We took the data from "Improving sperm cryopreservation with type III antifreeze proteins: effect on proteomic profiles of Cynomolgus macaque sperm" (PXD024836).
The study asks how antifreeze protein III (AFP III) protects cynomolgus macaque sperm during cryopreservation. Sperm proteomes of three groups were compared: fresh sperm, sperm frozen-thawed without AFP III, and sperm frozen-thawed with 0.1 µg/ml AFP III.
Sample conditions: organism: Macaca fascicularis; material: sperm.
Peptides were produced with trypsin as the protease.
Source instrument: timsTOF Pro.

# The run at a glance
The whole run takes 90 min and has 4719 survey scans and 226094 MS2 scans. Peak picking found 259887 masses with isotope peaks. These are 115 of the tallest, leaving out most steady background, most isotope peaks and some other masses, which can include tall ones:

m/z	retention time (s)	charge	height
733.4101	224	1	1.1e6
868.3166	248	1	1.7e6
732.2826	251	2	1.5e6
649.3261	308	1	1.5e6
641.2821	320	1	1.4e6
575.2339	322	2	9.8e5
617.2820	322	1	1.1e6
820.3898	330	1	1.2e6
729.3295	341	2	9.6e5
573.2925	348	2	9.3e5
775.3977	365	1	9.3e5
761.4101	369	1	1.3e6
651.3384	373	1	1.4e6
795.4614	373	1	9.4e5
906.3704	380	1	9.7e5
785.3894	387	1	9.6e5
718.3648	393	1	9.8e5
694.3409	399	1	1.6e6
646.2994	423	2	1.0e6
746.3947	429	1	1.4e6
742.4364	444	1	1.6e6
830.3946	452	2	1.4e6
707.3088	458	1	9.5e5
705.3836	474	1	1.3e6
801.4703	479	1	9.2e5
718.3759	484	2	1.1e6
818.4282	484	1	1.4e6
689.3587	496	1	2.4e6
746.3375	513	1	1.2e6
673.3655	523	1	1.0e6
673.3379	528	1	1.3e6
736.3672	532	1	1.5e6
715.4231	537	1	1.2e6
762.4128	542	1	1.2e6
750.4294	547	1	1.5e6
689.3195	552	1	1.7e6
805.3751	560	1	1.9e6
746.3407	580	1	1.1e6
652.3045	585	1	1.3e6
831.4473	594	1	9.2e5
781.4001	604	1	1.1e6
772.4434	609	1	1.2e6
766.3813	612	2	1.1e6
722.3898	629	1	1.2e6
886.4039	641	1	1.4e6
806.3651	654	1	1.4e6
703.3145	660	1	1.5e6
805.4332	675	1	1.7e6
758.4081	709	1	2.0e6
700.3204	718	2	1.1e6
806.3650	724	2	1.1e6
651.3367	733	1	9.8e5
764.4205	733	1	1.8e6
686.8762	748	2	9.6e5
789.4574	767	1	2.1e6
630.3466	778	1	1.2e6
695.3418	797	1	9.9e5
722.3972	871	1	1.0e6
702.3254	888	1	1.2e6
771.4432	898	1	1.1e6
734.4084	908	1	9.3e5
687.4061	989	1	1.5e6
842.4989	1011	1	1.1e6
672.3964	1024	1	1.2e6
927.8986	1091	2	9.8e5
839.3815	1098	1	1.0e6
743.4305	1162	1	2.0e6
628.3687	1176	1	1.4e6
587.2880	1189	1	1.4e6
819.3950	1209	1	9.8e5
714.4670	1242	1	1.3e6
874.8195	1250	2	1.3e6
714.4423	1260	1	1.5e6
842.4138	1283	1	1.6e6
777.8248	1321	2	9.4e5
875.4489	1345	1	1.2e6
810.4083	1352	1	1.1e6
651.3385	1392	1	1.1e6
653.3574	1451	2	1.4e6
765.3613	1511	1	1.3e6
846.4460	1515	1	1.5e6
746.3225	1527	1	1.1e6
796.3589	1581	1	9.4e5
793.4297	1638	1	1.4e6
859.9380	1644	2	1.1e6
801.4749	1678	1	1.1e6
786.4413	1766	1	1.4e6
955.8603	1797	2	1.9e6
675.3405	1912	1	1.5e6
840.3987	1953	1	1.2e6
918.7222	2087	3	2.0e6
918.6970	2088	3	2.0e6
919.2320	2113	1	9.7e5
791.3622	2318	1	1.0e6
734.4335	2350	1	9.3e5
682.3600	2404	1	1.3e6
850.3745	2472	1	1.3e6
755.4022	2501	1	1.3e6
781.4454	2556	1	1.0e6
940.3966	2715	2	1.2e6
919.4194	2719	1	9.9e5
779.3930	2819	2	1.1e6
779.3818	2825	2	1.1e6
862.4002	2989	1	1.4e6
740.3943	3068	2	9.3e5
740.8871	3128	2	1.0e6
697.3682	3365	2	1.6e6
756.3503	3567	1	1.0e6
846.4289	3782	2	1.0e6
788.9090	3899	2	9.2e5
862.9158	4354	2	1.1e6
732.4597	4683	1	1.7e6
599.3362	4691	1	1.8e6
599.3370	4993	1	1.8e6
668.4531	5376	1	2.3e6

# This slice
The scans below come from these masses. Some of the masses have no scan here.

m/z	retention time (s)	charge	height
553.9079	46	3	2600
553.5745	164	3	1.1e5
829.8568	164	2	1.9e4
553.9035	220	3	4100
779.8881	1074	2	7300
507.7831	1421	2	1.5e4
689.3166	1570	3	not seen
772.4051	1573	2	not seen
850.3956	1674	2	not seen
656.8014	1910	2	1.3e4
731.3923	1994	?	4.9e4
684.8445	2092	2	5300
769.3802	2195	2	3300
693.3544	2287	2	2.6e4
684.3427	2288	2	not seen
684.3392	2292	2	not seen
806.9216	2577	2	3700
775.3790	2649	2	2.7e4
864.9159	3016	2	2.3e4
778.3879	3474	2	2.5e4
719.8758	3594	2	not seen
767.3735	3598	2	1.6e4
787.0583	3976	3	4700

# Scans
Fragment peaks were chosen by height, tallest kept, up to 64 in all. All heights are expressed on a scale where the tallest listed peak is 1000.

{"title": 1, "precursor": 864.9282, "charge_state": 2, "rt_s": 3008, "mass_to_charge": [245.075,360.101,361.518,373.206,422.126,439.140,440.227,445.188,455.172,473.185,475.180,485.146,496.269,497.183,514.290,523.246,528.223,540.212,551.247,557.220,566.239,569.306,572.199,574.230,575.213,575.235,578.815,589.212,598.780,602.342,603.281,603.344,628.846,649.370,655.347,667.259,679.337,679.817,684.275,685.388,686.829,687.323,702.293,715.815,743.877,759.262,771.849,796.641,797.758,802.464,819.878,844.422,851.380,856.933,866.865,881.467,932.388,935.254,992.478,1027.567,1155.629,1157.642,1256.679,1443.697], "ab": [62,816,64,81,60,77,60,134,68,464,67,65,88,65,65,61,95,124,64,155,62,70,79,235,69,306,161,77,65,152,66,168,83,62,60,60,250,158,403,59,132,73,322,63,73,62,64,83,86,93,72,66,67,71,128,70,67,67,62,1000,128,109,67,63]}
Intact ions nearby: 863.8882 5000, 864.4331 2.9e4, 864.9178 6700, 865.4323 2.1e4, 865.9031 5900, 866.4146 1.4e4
Peptide candidates:
  DEDITQPQSILAAAEK, strong, 90%
Identified fragments:
* 1027.567 = y10
* 360.101 = b3
* 473.185 = b4
* 684.275 = b6-H2O
* 702.293 = b6
* 574.230 = b5
* 602.342 = y6
* 445.188 = a4
* 1155.629 = y11
* 802.464 = y8
* 628.846 = y12²⁺
* 569.306 = y11-H2O²⁺
* 455.172 = b4-H2O
* 1256.679 = y12
* 514.290 = y10²⁺
* 245.075 = b2
* 685.388 = y13²⁺

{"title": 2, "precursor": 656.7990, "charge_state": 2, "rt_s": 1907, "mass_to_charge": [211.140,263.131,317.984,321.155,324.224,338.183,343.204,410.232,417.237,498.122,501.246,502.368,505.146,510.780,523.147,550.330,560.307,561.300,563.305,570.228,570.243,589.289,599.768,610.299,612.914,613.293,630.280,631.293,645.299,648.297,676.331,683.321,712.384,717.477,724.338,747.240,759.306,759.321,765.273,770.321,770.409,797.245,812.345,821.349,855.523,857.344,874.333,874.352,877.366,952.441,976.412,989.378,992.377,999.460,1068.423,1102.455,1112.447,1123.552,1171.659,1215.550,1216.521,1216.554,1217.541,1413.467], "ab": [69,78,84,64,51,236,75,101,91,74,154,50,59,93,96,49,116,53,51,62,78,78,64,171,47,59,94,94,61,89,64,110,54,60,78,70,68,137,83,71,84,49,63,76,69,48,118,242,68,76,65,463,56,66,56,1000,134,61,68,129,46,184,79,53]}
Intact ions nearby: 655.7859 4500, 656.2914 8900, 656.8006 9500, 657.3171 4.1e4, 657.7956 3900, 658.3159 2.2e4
Peptide candidates:
  PLLDDEEYYR, very strong, 99%
Identified fragments:
* 1102.455 = y8
* 989.378 = y7
* 874.352 = y6
* 338.183 = y2
* 1216.554 = y9 13C
* 501.246 = y3
* 759.321 = y5
* 1215.550 = y9
* 683.321 = b6
* 630.280 = y4
* 648.297 = prec-NH3²⁺
* 211.140 = b2
* 321.155 = y2-NH3
* 599.768 = y9-NH3²⁺
* 324.224 = b3
* 857.344 = y6-NH3

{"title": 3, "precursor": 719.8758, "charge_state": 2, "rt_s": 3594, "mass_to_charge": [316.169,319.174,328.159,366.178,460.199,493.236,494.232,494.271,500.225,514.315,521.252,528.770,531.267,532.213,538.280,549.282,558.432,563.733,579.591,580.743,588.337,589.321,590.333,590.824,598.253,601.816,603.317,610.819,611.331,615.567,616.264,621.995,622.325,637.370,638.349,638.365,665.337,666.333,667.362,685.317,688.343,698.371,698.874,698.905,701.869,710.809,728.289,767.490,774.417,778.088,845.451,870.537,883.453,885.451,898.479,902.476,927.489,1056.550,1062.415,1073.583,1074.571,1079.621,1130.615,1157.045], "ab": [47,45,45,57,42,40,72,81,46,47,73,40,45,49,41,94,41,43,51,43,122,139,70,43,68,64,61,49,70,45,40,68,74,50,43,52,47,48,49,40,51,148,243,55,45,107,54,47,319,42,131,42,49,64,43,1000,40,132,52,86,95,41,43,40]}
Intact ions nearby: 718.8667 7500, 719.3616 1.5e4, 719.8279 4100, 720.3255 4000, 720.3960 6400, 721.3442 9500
Peptide candidates:
  AFFK[Carbamyl]GAWSNVLR, strong, 90%
Identified fragments:
* 902.476 = y8
* 774.417 = y6
* 1056.550 = y9-NH3
* 845.451 = y7
* 588.337 = y5
* 1073.583 = y9
* 601.816 = y10-H2O²⁺
* 885.451 = y8-NH3
* 366.178 = b3
* 610.819 = y10²⁺
* 665.337 = b6
* 528.770 = y9-NH3²⁺

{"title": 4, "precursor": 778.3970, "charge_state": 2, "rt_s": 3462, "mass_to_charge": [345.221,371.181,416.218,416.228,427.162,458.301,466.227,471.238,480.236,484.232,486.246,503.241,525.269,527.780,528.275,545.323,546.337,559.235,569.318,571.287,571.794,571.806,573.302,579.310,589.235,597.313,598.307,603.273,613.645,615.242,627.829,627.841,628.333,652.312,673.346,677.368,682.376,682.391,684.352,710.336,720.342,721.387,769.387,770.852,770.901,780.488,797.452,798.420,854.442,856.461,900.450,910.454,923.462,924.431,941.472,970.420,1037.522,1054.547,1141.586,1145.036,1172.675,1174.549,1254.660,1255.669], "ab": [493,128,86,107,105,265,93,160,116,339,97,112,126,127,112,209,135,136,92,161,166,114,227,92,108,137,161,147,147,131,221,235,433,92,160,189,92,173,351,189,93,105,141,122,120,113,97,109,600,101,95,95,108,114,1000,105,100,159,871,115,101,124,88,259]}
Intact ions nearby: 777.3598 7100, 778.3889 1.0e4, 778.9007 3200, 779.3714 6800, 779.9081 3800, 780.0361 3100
Peptide candidates:
  DSVISLSGDHSIIGR, very strong, 99%
Identified fragments:
* 941.472 = y9
* 1141.586 = y11
* 854.442 = y8
* 345.221 = y3
* 684.352 = b7-H2O
* 484.232 = b5-H2O
* 458.301 = y4
* 627.841 = y12²⁺
* 677.368 = y13²⁺
* 682.391 = y6
* 571.794 = y11²⁺ 13C
* 571.287 = y11²⁺
* 471.238 = y9²⁺
* 1054.547 = y10
* 769.387 = prec-H2O²⁺
* 597.313 = b6-H2O
* 527.780 = y10²⁺
* 924.431 = y9-NH3
* 923.462 = y9-H2O
* 1037.522 = y10-NH3
* 1254.660 = y12

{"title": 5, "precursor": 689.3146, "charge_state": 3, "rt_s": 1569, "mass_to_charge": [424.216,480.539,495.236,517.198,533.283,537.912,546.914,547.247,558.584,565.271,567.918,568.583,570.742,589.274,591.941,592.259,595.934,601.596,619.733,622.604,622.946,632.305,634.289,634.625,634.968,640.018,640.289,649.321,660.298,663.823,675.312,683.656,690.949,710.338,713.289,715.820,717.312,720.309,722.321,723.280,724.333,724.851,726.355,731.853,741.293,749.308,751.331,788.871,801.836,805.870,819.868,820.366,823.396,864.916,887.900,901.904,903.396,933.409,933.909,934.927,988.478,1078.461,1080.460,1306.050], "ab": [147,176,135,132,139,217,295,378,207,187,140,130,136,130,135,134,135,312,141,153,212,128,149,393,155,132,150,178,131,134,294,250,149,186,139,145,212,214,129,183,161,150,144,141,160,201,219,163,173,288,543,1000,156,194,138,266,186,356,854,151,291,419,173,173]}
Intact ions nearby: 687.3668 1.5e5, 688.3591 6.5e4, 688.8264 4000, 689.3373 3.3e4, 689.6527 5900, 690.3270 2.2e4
Peptide candidates:
  SLC[Carbamidomethyl]EQVSHHPPSAAHYVF, strong, 90%
Identified fragments:
* 820.366 = b15²⁺ 13C
* 819.868 = b15²⁺
* 1078.461 = b9
* 933.409 = y16²⁺
* 675.312 = y12²⁺
* 988.478 = y9
* 751.331 = b14²⁺
* 717.312 = b6
* 565.271 = y4
* 788.871 = y14²⁺
* 724.851 = y13²⁺
* 424.216 = internal PPSAA
* 715.820 = b13²⁺
* 517.198 = internal C[Carbamidomethyl]EQV

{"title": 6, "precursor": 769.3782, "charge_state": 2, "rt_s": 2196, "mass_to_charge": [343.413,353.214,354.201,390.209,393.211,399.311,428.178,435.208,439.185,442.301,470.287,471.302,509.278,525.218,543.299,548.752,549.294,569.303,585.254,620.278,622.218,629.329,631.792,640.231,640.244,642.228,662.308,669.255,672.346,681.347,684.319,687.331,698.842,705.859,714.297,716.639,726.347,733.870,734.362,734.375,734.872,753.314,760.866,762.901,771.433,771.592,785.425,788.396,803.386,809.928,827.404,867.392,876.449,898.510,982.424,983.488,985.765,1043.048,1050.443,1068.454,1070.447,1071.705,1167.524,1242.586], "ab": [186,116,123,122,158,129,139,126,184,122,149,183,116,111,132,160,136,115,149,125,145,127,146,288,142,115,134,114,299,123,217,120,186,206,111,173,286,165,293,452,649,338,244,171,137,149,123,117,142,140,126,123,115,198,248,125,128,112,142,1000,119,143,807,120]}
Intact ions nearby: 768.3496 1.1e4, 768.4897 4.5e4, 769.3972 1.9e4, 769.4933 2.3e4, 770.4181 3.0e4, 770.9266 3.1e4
Peptide candidates:
  KEIVSDLIDSC[Carbamidomethyl]MK, very strong, 99%
Identified fragments:
* 1068.454 = y9
* 1167.524 = y10
* 753.314 = y6
* 672.346 = b6
* 640.231 = y5
* 760.866 = prec-NH3²⁺
* 898.510 = b8
* 393.211 = b7²⁺
* 470.287 = b4
* 631.792 = y11-H2O²⁺
* 622.218 = y5-H2O
* 1050.443 = y9-H2O
* 354.201 = b3-NH3
* 785.425 = b7
* 1242.586 = b11-H2O
* 353.214 = b3-H2O

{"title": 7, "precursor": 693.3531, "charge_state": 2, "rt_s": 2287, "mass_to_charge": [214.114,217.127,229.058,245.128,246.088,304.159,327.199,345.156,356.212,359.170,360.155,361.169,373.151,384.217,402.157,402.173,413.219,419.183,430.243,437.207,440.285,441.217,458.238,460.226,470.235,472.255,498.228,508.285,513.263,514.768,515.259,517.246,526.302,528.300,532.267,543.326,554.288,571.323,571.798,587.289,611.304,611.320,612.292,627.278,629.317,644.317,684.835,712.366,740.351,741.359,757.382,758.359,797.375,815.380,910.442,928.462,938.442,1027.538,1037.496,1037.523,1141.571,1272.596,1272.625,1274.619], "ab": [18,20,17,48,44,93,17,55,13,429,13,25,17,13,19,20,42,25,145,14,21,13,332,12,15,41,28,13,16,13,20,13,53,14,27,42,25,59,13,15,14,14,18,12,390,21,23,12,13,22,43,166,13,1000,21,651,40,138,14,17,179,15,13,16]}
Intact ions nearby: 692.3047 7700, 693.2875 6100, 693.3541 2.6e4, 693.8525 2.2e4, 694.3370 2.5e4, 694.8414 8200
Peptide candidates:
  IMNVIGEPIDER, very strong, 99%
Identified fragments:
* 815.380 = y7
* 928.462 = y8
* 359.170 = b3
* 629.317 = y5
* 458.238 = b4
* 1141.571 = y10
* 758.359 = y6
* 430.243 = a4
* 1027.538 = y9
* 304.159 = y2
* 571.323 = b5
* 345.156 = internal MNV
* 245.128 = b2
* 246.088 = internal MN
* 757.382 = b7
* 543.326 = a5
* 532.267 = y4
* 419.183 = y3
* 554.288 = b5-NH3
* 684.835 = prec-NH3²⁺
* 402.157 = y3-NH3
* 214.114 = internal NV
* 612.292 = y5-NH3
* 327.199 = internal NVI
* 611.304 = y5-H2O
* 611.320 = b6-NH3
* 797.375 = y7-H2O
* 384.217 = internal NVIG
* 740.351 = b7-NH3

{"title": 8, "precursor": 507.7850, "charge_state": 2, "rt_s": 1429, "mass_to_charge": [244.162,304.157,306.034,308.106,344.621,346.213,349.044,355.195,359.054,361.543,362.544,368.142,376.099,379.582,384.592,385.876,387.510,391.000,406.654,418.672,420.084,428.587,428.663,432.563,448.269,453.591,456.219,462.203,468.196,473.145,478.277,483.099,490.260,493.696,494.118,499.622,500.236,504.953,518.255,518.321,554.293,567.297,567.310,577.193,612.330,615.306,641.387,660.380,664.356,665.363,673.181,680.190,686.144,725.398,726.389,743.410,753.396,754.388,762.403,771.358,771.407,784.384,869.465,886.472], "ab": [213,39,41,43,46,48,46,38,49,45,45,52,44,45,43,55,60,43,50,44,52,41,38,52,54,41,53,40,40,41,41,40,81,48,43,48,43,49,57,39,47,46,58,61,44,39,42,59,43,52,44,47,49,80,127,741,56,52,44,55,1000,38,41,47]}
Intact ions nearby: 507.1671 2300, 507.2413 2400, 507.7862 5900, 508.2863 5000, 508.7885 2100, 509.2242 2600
Peptide candidates: unidentified

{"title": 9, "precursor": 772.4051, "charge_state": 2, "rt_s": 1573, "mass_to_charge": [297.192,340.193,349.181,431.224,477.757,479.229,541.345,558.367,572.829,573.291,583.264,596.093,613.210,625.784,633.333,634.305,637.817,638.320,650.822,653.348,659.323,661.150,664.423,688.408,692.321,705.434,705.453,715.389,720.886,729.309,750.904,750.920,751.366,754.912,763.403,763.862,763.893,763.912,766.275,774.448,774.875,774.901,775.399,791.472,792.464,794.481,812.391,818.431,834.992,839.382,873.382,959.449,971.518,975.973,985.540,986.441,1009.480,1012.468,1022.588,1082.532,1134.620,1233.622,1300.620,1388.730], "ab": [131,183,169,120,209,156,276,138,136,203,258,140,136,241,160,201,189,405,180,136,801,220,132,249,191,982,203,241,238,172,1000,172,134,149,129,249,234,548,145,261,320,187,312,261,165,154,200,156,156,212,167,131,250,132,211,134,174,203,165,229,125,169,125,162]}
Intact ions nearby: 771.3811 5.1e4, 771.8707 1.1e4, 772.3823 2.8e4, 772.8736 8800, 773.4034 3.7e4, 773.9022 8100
Peptide candidates:
  LISSDGHEFIVK[Carbamyl]R, very weak, 35%
Identified fragments:
* 705.434 = y5
* 659.323 = y11²⁺
* 541.345 = y4-NH3
* 688.408 = y5-NH3
* 763.893 = prec-NH3²⁺
* 839.382 = b8
* 477.757 = y7-NH3²⁺
* 558.367 = y4
* 986.441 = b9
* 763.403 = prec-H2O²⁺
* 1300.620 = y11-NH3

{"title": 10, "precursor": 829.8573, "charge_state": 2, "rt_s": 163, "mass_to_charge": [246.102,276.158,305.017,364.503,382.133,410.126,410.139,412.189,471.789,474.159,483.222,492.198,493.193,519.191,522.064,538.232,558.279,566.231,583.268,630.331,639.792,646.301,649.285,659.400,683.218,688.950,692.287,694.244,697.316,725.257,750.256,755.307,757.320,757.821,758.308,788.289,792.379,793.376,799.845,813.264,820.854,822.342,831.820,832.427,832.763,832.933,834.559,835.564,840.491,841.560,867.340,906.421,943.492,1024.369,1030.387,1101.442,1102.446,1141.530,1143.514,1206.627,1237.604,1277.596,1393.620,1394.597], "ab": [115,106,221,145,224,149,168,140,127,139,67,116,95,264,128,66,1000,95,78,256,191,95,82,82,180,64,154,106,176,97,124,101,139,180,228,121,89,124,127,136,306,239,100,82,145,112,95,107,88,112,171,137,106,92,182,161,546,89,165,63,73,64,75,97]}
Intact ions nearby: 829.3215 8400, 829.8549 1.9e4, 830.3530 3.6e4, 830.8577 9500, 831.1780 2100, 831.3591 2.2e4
Peptide candidates:
  HEDHPHNYAPANEK, strong, 90%
Identified fragments:
* 558.279 = y5
* 820.854 = prec-H2O²⁺
* 519.191 = b4
* 382.133 = b3
* 1030.387 = b8
* 867.340 = b7
* 1101.442 = b9
* 692.287 = b12²⁺
* 906.421 = y8
* 276.158 = y2
* 792.379 = y7
* 1277.596 = y11

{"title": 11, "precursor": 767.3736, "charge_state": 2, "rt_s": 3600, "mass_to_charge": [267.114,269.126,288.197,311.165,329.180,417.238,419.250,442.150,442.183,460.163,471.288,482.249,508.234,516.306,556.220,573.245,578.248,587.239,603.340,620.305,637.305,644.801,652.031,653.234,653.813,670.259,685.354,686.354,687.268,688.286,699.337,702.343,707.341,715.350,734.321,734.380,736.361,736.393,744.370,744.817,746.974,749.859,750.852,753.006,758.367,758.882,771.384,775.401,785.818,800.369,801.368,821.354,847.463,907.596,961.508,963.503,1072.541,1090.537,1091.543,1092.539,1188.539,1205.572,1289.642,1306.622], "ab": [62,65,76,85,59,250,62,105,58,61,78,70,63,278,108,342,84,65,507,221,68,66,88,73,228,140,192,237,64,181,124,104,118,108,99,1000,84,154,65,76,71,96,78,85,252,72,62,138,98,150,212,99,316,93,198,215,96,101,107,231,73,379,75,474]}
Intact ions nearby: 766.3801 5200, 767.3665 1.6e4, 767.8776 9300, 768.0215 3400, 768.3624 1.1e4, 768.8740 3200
Peptide candidates:
  NLTDENIMSVLER, very strong, 99%
Identified fragments:
* 734.380 = y6
* 603.340 = y5
* 1306.622 = y11
* 1205.572 = y10
* 573.245 = b5
* 847.463 = y7
* 516.306 = y4
* 758.367 = prec-H2O²⁺
* 417.238 = y3
* 653.813 = y11²⁺
* 961.508 = y8
* 800.369 = b7
* 670.259 = b6-NH3
* 556.220 = b5-NH3
* 1091.543 = y9 13C
* 1090.537 = y9
* 1072.541 = y9-H2O
* 311.165 = b3-H2O
* 1188.539 = y10-NH3
* 644.801 = y11-H2O²⁺
* 460.163 = internal TDEN
* 329.180 = b3

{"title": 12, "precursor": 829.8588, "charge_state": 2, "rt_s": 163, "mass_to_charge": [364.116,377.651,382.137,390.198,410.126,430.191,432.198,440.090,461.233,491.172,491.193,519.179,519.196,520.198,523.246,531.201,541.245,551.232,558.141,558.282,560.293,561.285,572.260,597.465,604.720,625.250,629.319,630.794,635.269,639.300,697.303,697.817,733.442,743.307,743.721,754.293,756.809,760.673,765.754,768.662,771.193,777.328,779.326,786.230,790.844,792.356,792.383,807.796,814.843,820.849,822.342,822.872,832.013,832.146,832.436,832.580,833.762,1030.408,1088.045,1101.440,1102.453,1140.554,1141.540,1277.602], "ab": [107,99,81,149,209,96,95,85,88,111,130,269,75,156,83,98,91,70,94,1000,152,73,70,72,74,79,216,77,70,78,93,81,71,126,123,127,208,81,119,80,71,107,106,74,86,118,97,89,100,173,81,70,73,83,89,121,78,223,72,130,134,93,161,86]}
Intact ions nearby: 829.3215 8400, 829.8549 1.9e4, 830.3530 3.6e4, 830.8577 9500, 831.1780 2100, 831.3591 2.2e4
Same precursor as scan 10 and at about the same time. The peaks in common include scan 10's b3, b4, b8, b9, y5, y7 and y11.
Peptide candidates:
  HEDHPHNYAPANEK, very strong, 99%
Identified fragments:
* 558.282 = y5
* 1030.408 = b8
* 629.319 = y6
* 756.809 = b13²⁺
* 820.849 = prec-H2O²⁺
* 390.198 = y3
* 1101.440 = b9
* 364.116 = b3-H2O
* 792.383 = y7
* 1140.554 = y10
* 461.233 = y4
* 1277.602 = y11
* 382.137 = b3
* 639.300 = y11²⁺
* 630.794 = y11-NH3²⁺
* 519.196 = b4
* 551.232 = b9²⁺
* 635.269 = b11²⁺

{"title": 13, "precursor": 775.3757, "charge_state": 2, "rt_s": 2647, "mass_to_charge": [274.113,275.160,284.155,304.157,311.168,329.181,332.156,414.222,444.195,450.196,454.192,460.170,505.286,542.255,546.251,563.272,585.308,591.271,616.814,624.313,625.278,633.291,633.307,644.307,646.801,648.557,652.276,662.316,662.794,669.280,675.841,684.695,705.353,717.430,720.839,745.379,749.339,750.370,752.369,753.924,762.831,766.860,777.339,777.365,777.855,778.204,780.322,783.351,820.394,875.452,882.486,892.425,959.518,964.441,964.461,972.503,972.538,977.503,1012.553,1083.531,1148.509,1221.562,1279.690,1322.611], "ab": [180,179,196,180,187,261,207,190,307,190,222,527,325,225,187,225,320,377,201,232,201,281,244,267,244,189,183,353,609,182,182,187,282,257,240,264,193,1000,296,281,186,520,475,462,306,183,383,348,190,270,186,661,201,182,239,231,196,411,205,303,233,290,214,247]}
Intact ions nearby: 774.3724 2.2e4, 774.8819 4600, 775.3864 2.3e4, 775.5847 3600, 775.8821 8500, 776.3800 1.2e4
Relative to scan 11, the neutral mass is about 16.00 Da heavier. Recurring here: scan 11's b3. Moved by the same mass: that scan's y6 to 750.370, y8 to 977.503, y10 to 1221.562, y11 to 1322.611.
Peptide candidates:
  NLTDENIM[Oxidation]SVLER, strong, 90%
Identified fragments:
* 750.370 = y6
* 766.860 = prec-NH3²⁺
* 977.503 = y8
* 783.351 = b7-NH3
* 444.195 = b4
* 1221.562 = y10
* 329.181 = b3
* 1322.611 = y11
* 311.168 = b3-H2O
* 669.280 = b6-H2O
* 304.157 = y2

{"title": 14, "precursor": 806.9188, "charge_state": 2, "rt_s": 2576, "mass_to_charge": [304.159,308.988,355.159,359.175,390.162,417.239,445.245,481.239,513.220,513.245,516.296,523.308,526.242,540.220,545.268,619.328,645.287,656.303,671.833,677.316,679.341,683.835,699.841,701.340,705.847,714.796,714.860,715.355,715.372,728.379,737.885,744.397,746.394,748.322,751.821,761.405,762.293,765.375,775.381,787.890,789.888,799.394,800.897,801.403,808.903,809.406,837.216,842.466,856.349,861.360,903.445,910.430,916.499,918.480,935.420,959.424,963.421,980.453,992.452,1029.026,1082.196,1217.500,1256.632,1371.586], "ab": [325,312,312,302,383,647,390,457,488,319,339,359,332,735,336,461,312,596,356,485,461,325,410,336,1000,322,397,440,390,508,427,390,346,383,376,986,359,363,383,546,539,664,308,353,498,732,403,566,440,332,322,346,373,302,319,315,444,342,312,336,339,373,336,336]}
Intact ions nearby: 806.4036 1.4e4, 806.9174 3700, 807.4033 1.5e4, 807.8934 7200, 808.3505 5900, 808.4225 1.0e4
Peptide candidates: unidentified

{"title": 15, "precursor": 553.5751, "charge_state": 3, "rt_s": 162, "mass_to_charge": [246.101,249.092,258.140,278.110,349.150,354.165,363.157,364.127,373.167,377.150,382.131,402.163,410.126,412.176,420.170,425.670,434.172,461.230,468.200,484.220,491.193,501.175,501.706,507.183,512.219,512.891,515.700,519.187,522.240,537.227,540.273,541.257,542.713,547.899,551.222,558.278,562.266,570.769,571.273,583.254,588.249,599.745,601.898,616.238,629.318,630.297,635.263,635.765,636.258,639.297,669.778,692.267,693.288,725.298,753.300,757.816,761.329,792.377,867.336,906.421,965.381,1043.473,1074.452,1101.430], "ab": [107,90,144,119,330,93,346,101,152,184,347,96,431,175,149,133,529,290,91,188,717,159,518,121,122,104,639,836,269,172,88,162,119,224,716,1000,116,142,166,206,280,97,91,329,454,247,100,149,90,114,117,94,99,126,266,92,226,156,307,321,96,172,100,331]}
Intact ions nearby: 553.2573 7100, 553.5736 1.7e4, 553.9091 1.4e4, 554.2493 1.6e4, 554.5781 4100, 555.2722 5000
Same neutral mass as scan 12, at another charge and at about the same time. Recurring here: scan 12's b9, b9²⁺, b11²⁺, y4, y5, y6, y7 and y11²⁺.
Peptide candidates:
  HEDHPHNYAPANEK, very strong, 99%
Identified fragments:
* 558.278 = y5
* 519.187 = b4
* 491.193 = a4
* 551.222 = b9²⁺
* 515.700 = b8²⁺
* 434.172 = b7²⁺
* 629.318 = y6
* 382.131 = b3
* 1101.430 = b9
* 616.238 = b5
* 906.421 = y8
* 867.336 = b7
* 461.230 = y4
* 522.240 = y9²⁺
* 753.300 = b6
* 630.297 = y11-H2O²⁺
* 761.329 = y13²⁺
* 547.899 = prec-NH3³⁺
* 583.254 = internal PHNYA
* 377.150 = b6²⁺
* 412.176 = internal PANE
* 1043.473 = y9
* 571.273 = y10²⁺ 13C
* 541.257 = y5-NH3
* 501.175 = b4-H2O
* 792.377 = y7
* 373.167 = y3-NH3
* 635.765 = b11²⁺ 13C
* 258.140 = y2-H2O
* 570.769 = y10²⁺
* 725.298 = a6
* 512.219 = internal PHNY
* 507.183 = b8-NH3²⁺
* 542.713 = b9-NH3²⁺
* 278.110 = internal NY
* 639.297 = y11²⁺
* 635.263 = b11²⁺
* 599.745 = b10²⁺
* 249.092 = b2-H2O
* 540.273 = y5-H2O

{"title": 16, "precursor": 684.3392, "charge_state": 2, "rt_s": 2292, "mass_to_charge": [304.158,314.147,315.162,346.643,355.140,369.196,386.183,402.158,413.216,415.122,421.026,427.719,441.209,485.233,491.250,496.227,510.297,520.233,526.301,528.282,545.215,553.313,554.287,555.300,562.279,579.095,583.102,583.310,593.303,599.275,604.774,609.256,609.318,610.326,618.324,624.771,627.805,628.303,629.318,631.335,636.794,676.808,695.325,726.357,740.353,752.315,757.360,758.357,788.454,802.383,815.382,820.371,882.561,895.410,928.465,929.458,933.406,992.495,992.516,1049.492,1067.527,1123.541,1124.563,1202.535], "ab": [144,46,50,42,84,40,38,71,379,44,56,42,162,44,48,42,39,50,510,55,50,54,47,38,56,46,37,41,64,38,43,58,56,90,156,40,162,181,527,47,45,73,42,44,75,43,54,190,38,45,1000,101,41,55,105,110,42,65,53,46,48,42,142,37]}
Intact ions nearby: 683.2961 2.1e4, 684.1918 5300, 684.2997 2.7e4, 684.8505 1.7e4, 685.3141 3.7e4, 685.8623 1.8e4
Peptide candidates: unidentified

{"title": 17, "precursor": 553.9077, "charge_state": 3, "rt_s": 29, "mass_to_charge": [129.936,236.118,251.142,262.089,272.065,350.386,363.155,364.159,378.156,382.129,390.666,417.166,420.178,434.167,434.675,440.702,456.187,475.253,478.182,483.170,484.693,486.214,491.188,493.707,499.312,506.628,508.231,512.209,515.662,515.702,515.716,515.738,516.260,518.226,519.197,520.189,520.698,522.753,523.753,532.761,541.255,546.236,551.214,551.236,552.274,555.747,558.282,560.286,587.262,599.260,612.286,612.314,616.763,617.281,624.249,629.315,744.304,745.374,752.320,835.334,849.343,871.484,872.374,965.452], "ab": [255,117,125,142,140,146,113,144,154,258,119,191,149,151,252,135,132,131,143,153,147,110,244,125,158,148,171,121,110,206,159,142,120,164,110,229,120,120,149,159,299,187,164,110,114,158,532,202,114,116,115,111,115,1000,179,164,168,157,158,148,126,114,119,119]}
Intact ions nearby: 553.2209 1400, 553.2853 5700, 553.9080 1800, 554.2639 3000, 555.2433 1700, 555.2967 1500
Peptide candidates:
  HEDHPHNYAPANEK as its M+1 isotope, very weak, 25%
Identified fragments:
* 558.282 = y5
* 541.255 = y5-NH3
* 382.129 = b3
* 629.315 = y6
* 515.716 = b8²⁺
* 752.320 = y13-H2O²⁺
* 849.343 = b7-H2O
* 519.197 = b4
* 551.236 = b9²⁺

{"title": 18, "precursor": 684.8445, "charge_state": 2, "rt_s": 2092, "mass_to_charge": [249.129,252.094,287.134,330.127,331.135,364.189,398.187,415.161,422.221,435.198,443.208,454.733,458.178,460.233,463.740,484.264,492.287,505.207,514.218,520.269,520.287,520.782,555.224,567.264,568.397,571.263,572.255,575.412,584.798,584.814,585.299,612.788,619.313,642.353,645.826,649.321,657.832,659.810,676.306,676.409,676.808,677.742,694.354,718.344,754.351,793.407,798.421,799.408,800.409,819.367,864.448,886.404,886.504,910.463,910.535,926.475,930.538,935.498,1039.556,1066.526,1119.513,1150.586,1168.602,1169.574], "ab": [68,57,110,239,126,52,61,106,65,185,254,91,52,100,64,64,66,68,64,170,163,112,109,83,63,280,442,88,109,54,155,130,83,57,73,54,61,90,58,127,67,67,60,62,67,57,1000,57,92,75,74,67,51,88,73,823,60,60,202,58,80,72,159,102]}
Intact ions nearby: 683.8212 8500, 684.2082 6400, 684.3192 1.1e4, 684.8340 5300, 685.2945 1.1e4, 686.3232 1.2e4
Peptide candidates:
  AEEIQIIHMER, very strong, 99%
Identified fragments:
* 798.421 = y6
* 926.475 = y7
* 572.255 = y4
* 571.263 = b5
* 443.208 = b4
* 330.127 = b3
* 1039.556 = y8
* 435.198 = y3
* 520.287 = y8²⁺
* 1168.602 = y9
* 287.134 = y2-NH3
* 555.224 = y4-NH3
* 454.733 = y7-H2O²⁺
* 1150.586 = y9-H2O
* 492.287 = internal QIIH
* 463.740 = y7²⁺
* 584.814 = y9²⁺
* 649.321 = y10²⁺

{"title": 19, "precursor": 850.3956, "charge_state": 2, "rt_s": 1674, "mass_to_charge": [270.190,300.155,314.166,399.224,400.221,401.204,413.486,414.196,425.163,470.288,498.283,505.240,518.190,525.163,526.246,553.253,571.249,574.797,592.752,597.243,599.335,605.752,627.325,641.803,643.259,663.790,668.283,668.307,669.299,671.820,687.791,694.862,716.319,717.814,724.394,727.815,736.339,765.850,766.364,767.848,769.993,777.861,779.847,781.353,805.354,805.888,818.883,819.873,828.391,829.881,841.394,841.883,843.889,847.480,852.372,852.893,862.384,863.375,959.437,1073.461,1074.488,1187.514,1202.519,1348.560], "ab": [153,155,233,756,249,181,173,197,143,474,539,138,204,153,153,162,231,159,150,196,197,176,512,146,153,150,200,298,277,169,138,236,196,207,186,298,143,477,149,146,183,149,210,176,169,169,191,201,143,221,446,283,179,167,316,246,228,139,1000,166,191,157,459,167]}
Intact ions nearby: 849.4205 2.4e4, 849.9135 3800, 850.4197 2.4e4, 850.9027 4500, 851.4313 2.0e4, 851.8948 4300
Peptide candidates:
  GIVEVENPGHC[Carbamidomethyl]DFVK, very strong, 99%
Identified fragments:
* 959.437 = y8
* 399.224 = b4
* 498.283 = b5
* 627.325 = b6
* 1202.519 = y10
* 841.394 = prec-H2O²⁺
* 668.307 = y5
* 727.815 = b13²⁺
* 841.883 = prec-NH3²⁺
* 862.384 = y7
* 599.335 = a6
* 805.354 = y6
* 1073.461 = y9
* 592.752 = y10-H2O²⁺

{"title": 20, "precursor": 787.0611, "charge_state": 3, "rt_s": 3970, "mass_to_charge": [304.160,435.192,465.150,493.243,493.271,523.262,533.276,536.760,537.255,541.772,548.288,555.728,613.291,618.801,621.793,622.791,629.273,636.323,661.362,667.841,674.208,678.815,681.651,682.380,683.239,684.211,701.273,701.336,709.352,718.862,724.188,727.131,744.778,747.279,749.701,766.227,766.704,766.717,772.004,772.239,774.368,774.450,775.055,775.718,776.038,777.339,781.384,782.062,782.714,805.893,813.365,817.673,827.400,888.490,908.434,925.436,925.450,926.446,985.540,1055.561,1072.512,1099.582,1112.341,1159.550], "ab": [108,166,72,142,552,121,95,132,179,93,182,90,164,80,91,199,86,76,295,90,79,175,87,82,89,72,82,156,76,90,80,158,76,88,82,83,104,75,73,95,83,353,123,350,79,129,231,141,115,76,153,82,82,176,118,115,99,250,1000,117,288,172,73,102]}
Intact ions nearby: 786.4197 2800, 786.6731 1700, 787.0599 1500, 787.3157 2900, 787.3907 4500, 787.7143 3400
Peptide candidates:
  SQGGHFPTIFSTNPNLLLMER, very strong, 99%
Identified fragments:
* 985.540 = y8
* 493.271 = y8²⁺
* 774.450 = y6
* 661.362 = y5
* 1072.512 = b10
* 781.384 = prec-NH3³⁺
* 548.288 = y4
* 888.490 = y7
* 678.815 = b13-H2O²⁺
* 1099.582 = y9
* 435.192 = y3
* 536.760 = b10²⁺
* 908.434 = b9-NH3
* 304.160 = y2
* 1159.550 = b11
* 925.450 = b9
* 541.772 = y9-NH3²⁺
* 621.793 = b12-H2O²⁺
* 709.352 = y12-NH3²⁺

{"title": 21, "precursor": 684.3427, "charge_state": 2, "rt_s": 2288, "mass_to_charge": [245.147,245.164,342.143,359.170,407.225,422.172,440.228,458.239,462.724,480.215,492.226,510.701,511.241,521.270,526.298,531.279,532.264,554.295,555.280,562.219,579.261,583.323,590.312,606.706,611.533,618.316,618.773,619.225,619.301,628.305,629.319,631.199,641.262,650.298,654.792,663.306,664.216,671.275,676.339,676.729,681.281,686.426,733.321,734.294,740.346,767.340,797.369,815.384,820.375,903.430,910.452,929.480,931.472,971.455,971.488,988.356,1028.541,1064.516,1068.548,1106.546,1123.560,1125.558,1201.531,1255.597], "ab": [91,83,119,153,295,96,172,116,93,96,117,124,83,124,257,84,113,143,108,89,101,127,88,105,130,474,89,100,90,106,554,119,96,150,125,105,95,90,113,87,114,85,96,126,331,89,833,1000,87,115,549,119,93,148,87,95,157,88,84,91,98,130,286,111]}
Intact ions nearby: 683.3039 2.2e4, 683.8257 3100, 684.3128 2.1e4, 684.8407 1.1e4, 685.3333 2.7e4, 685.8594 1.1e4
Relative to scan 7, this peptide measures about 18.02 Da lighter. Shared peaks include scan 7's b3, b4, y4 and y5. Shifted by that mass: scan 7's y6 to 740.346, y7 to 797.369, y8 to 910.452, y10 to 1123.560.
Peptide candidates:
  IMNVIGE[Dehydrated]PIDER, strong, 90%
Identified fragments:
* 797.369 = y7
* 629.319 = y5
* 910.452 = y8
* 740.346 = y6
* 440.228 = b4-H2O
* 359.170 = b3
* 554.295 = b5-NH3
* 342.143 = b3-NH3
* 458.239 = b4
* 532.264 = y4
* 1123.560 = y10

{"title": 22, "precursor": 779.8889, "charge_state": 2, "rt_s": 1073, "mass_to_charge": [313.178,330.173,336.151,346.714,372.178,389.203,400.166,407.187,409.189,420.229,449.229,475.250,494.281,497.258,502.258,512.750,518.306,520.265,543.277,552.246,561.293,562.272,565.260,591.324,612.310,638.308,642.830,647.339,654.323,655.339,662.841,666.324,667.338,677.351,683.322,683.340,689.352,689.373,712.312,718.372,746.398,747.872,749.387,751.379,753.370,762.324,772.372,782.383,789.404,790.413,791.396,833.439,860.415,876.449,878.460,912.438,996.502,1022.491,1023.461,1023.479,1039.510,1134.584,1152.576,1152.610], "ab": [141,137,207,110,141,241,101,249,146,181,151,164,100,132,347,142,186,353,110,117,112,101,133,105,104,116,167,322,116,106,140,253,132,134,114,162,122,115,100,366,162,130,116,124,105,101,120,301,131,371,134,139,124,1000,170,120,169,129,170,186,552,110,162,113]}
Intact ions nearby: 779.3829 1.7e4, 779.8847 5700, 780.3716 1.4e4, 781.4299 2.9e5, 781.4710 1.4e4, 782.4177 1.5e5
Peptide candidates:
  YATALYSAASK[Carbamyl]QNK, strong, 85%
Identified fragments:
* 876.449 = y8
* 1039.510 = y9
* 718.372 = y6
* 520.265 = y9²⁺
* 502.258 = b5-H2O
* 647.339 = y5
* 407.187 = b4
* 336.151 = b3
* 683.340 = b6
* 1152.576 = b11-H2O
* 372.178 = y3-NH3
* 662.841 = y12²⁺
* 330.173 = internal ASK[Carbamyl]
* 789.404 = y7
* 1022.491 = y9-NH3
* 689.352 = y13-H2O²⁺
* 912.438 = b9
* 654.323 = y12-NH3²⁺
* 1152.610 = y10
* 543.277 = y4-NH3
* 1134.584 = y10-H2O
* 655.339 = a6
* 612.310 = y11²⁺

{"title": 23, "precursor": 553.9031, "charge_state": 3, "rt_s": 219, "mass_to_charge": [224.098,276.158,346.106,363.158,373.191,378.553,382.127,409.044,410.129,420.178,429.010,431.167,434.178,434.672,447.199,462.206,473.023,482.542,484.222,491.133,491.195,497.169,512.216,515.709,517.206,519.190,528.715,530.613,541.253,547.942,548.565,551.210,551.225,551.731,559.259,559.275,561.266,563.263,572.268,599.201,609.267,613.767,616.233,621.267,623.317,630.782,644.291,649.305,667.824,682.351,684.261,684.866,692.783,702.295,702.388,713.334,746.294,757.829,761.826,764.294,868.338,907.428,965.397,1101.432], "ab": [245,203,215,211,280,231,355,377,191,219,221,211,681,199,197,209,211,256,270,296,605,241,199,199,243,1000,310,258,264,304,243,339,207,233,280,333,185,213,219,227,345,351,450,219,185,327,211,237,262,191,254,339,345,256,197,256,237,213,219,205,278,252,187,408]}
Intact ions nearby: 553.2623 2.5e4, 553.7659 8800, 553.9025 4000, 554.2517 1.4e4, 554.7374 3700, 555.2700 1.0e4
Peptide candidates: no confident match

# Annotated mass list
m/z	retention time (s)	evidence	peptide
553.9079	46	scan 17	HEDHPHNYAPANEK as its M+1 isotope (only a guess)
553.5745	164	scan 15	HEDHPHNYAPANEK
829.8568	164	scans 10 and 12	HEDHPHNYAPANEK
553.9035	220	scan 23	unlabelled
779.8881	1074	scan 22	YATALYSAASK[Carbamyl]QNK
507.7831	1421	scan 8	unlabelled
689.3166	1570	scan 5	SLC[Carbamidomethyl]EQVSHHPPSAAHYVF
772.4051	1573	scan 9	LISSDGHEFIVK[Carbamyl]R (only a guess)
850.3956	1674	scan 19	GIVEVENPGHC[Carbamidomethyl]DFVK
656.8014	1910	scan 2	PLLDDEEYYR
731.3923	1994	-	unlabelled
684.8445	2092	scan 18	AEEIQIIHMER
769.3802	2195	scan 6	KEIVSDLIDSC[Carbamidomethyl]MK
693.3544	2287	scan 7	IMNVIGEPIDER
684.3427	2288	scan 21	IMNVIGE[Dehydrated]PIDER
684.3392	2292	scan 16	unlabelled
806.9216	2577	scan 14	unlabelled
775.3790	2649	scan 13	NLTDENIM[Oxidation]SVLER
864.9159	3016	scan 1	DEDITQPQSILAAAEK
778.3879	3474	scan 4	DSVISLSGDHSIIGR
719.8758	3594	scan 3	AFFK[Carbamyl]GAWSNVLR
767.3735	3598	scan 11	NLTDENIMSVLER
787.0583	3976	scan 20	SQGGHFPTIFSTNPNLLLMER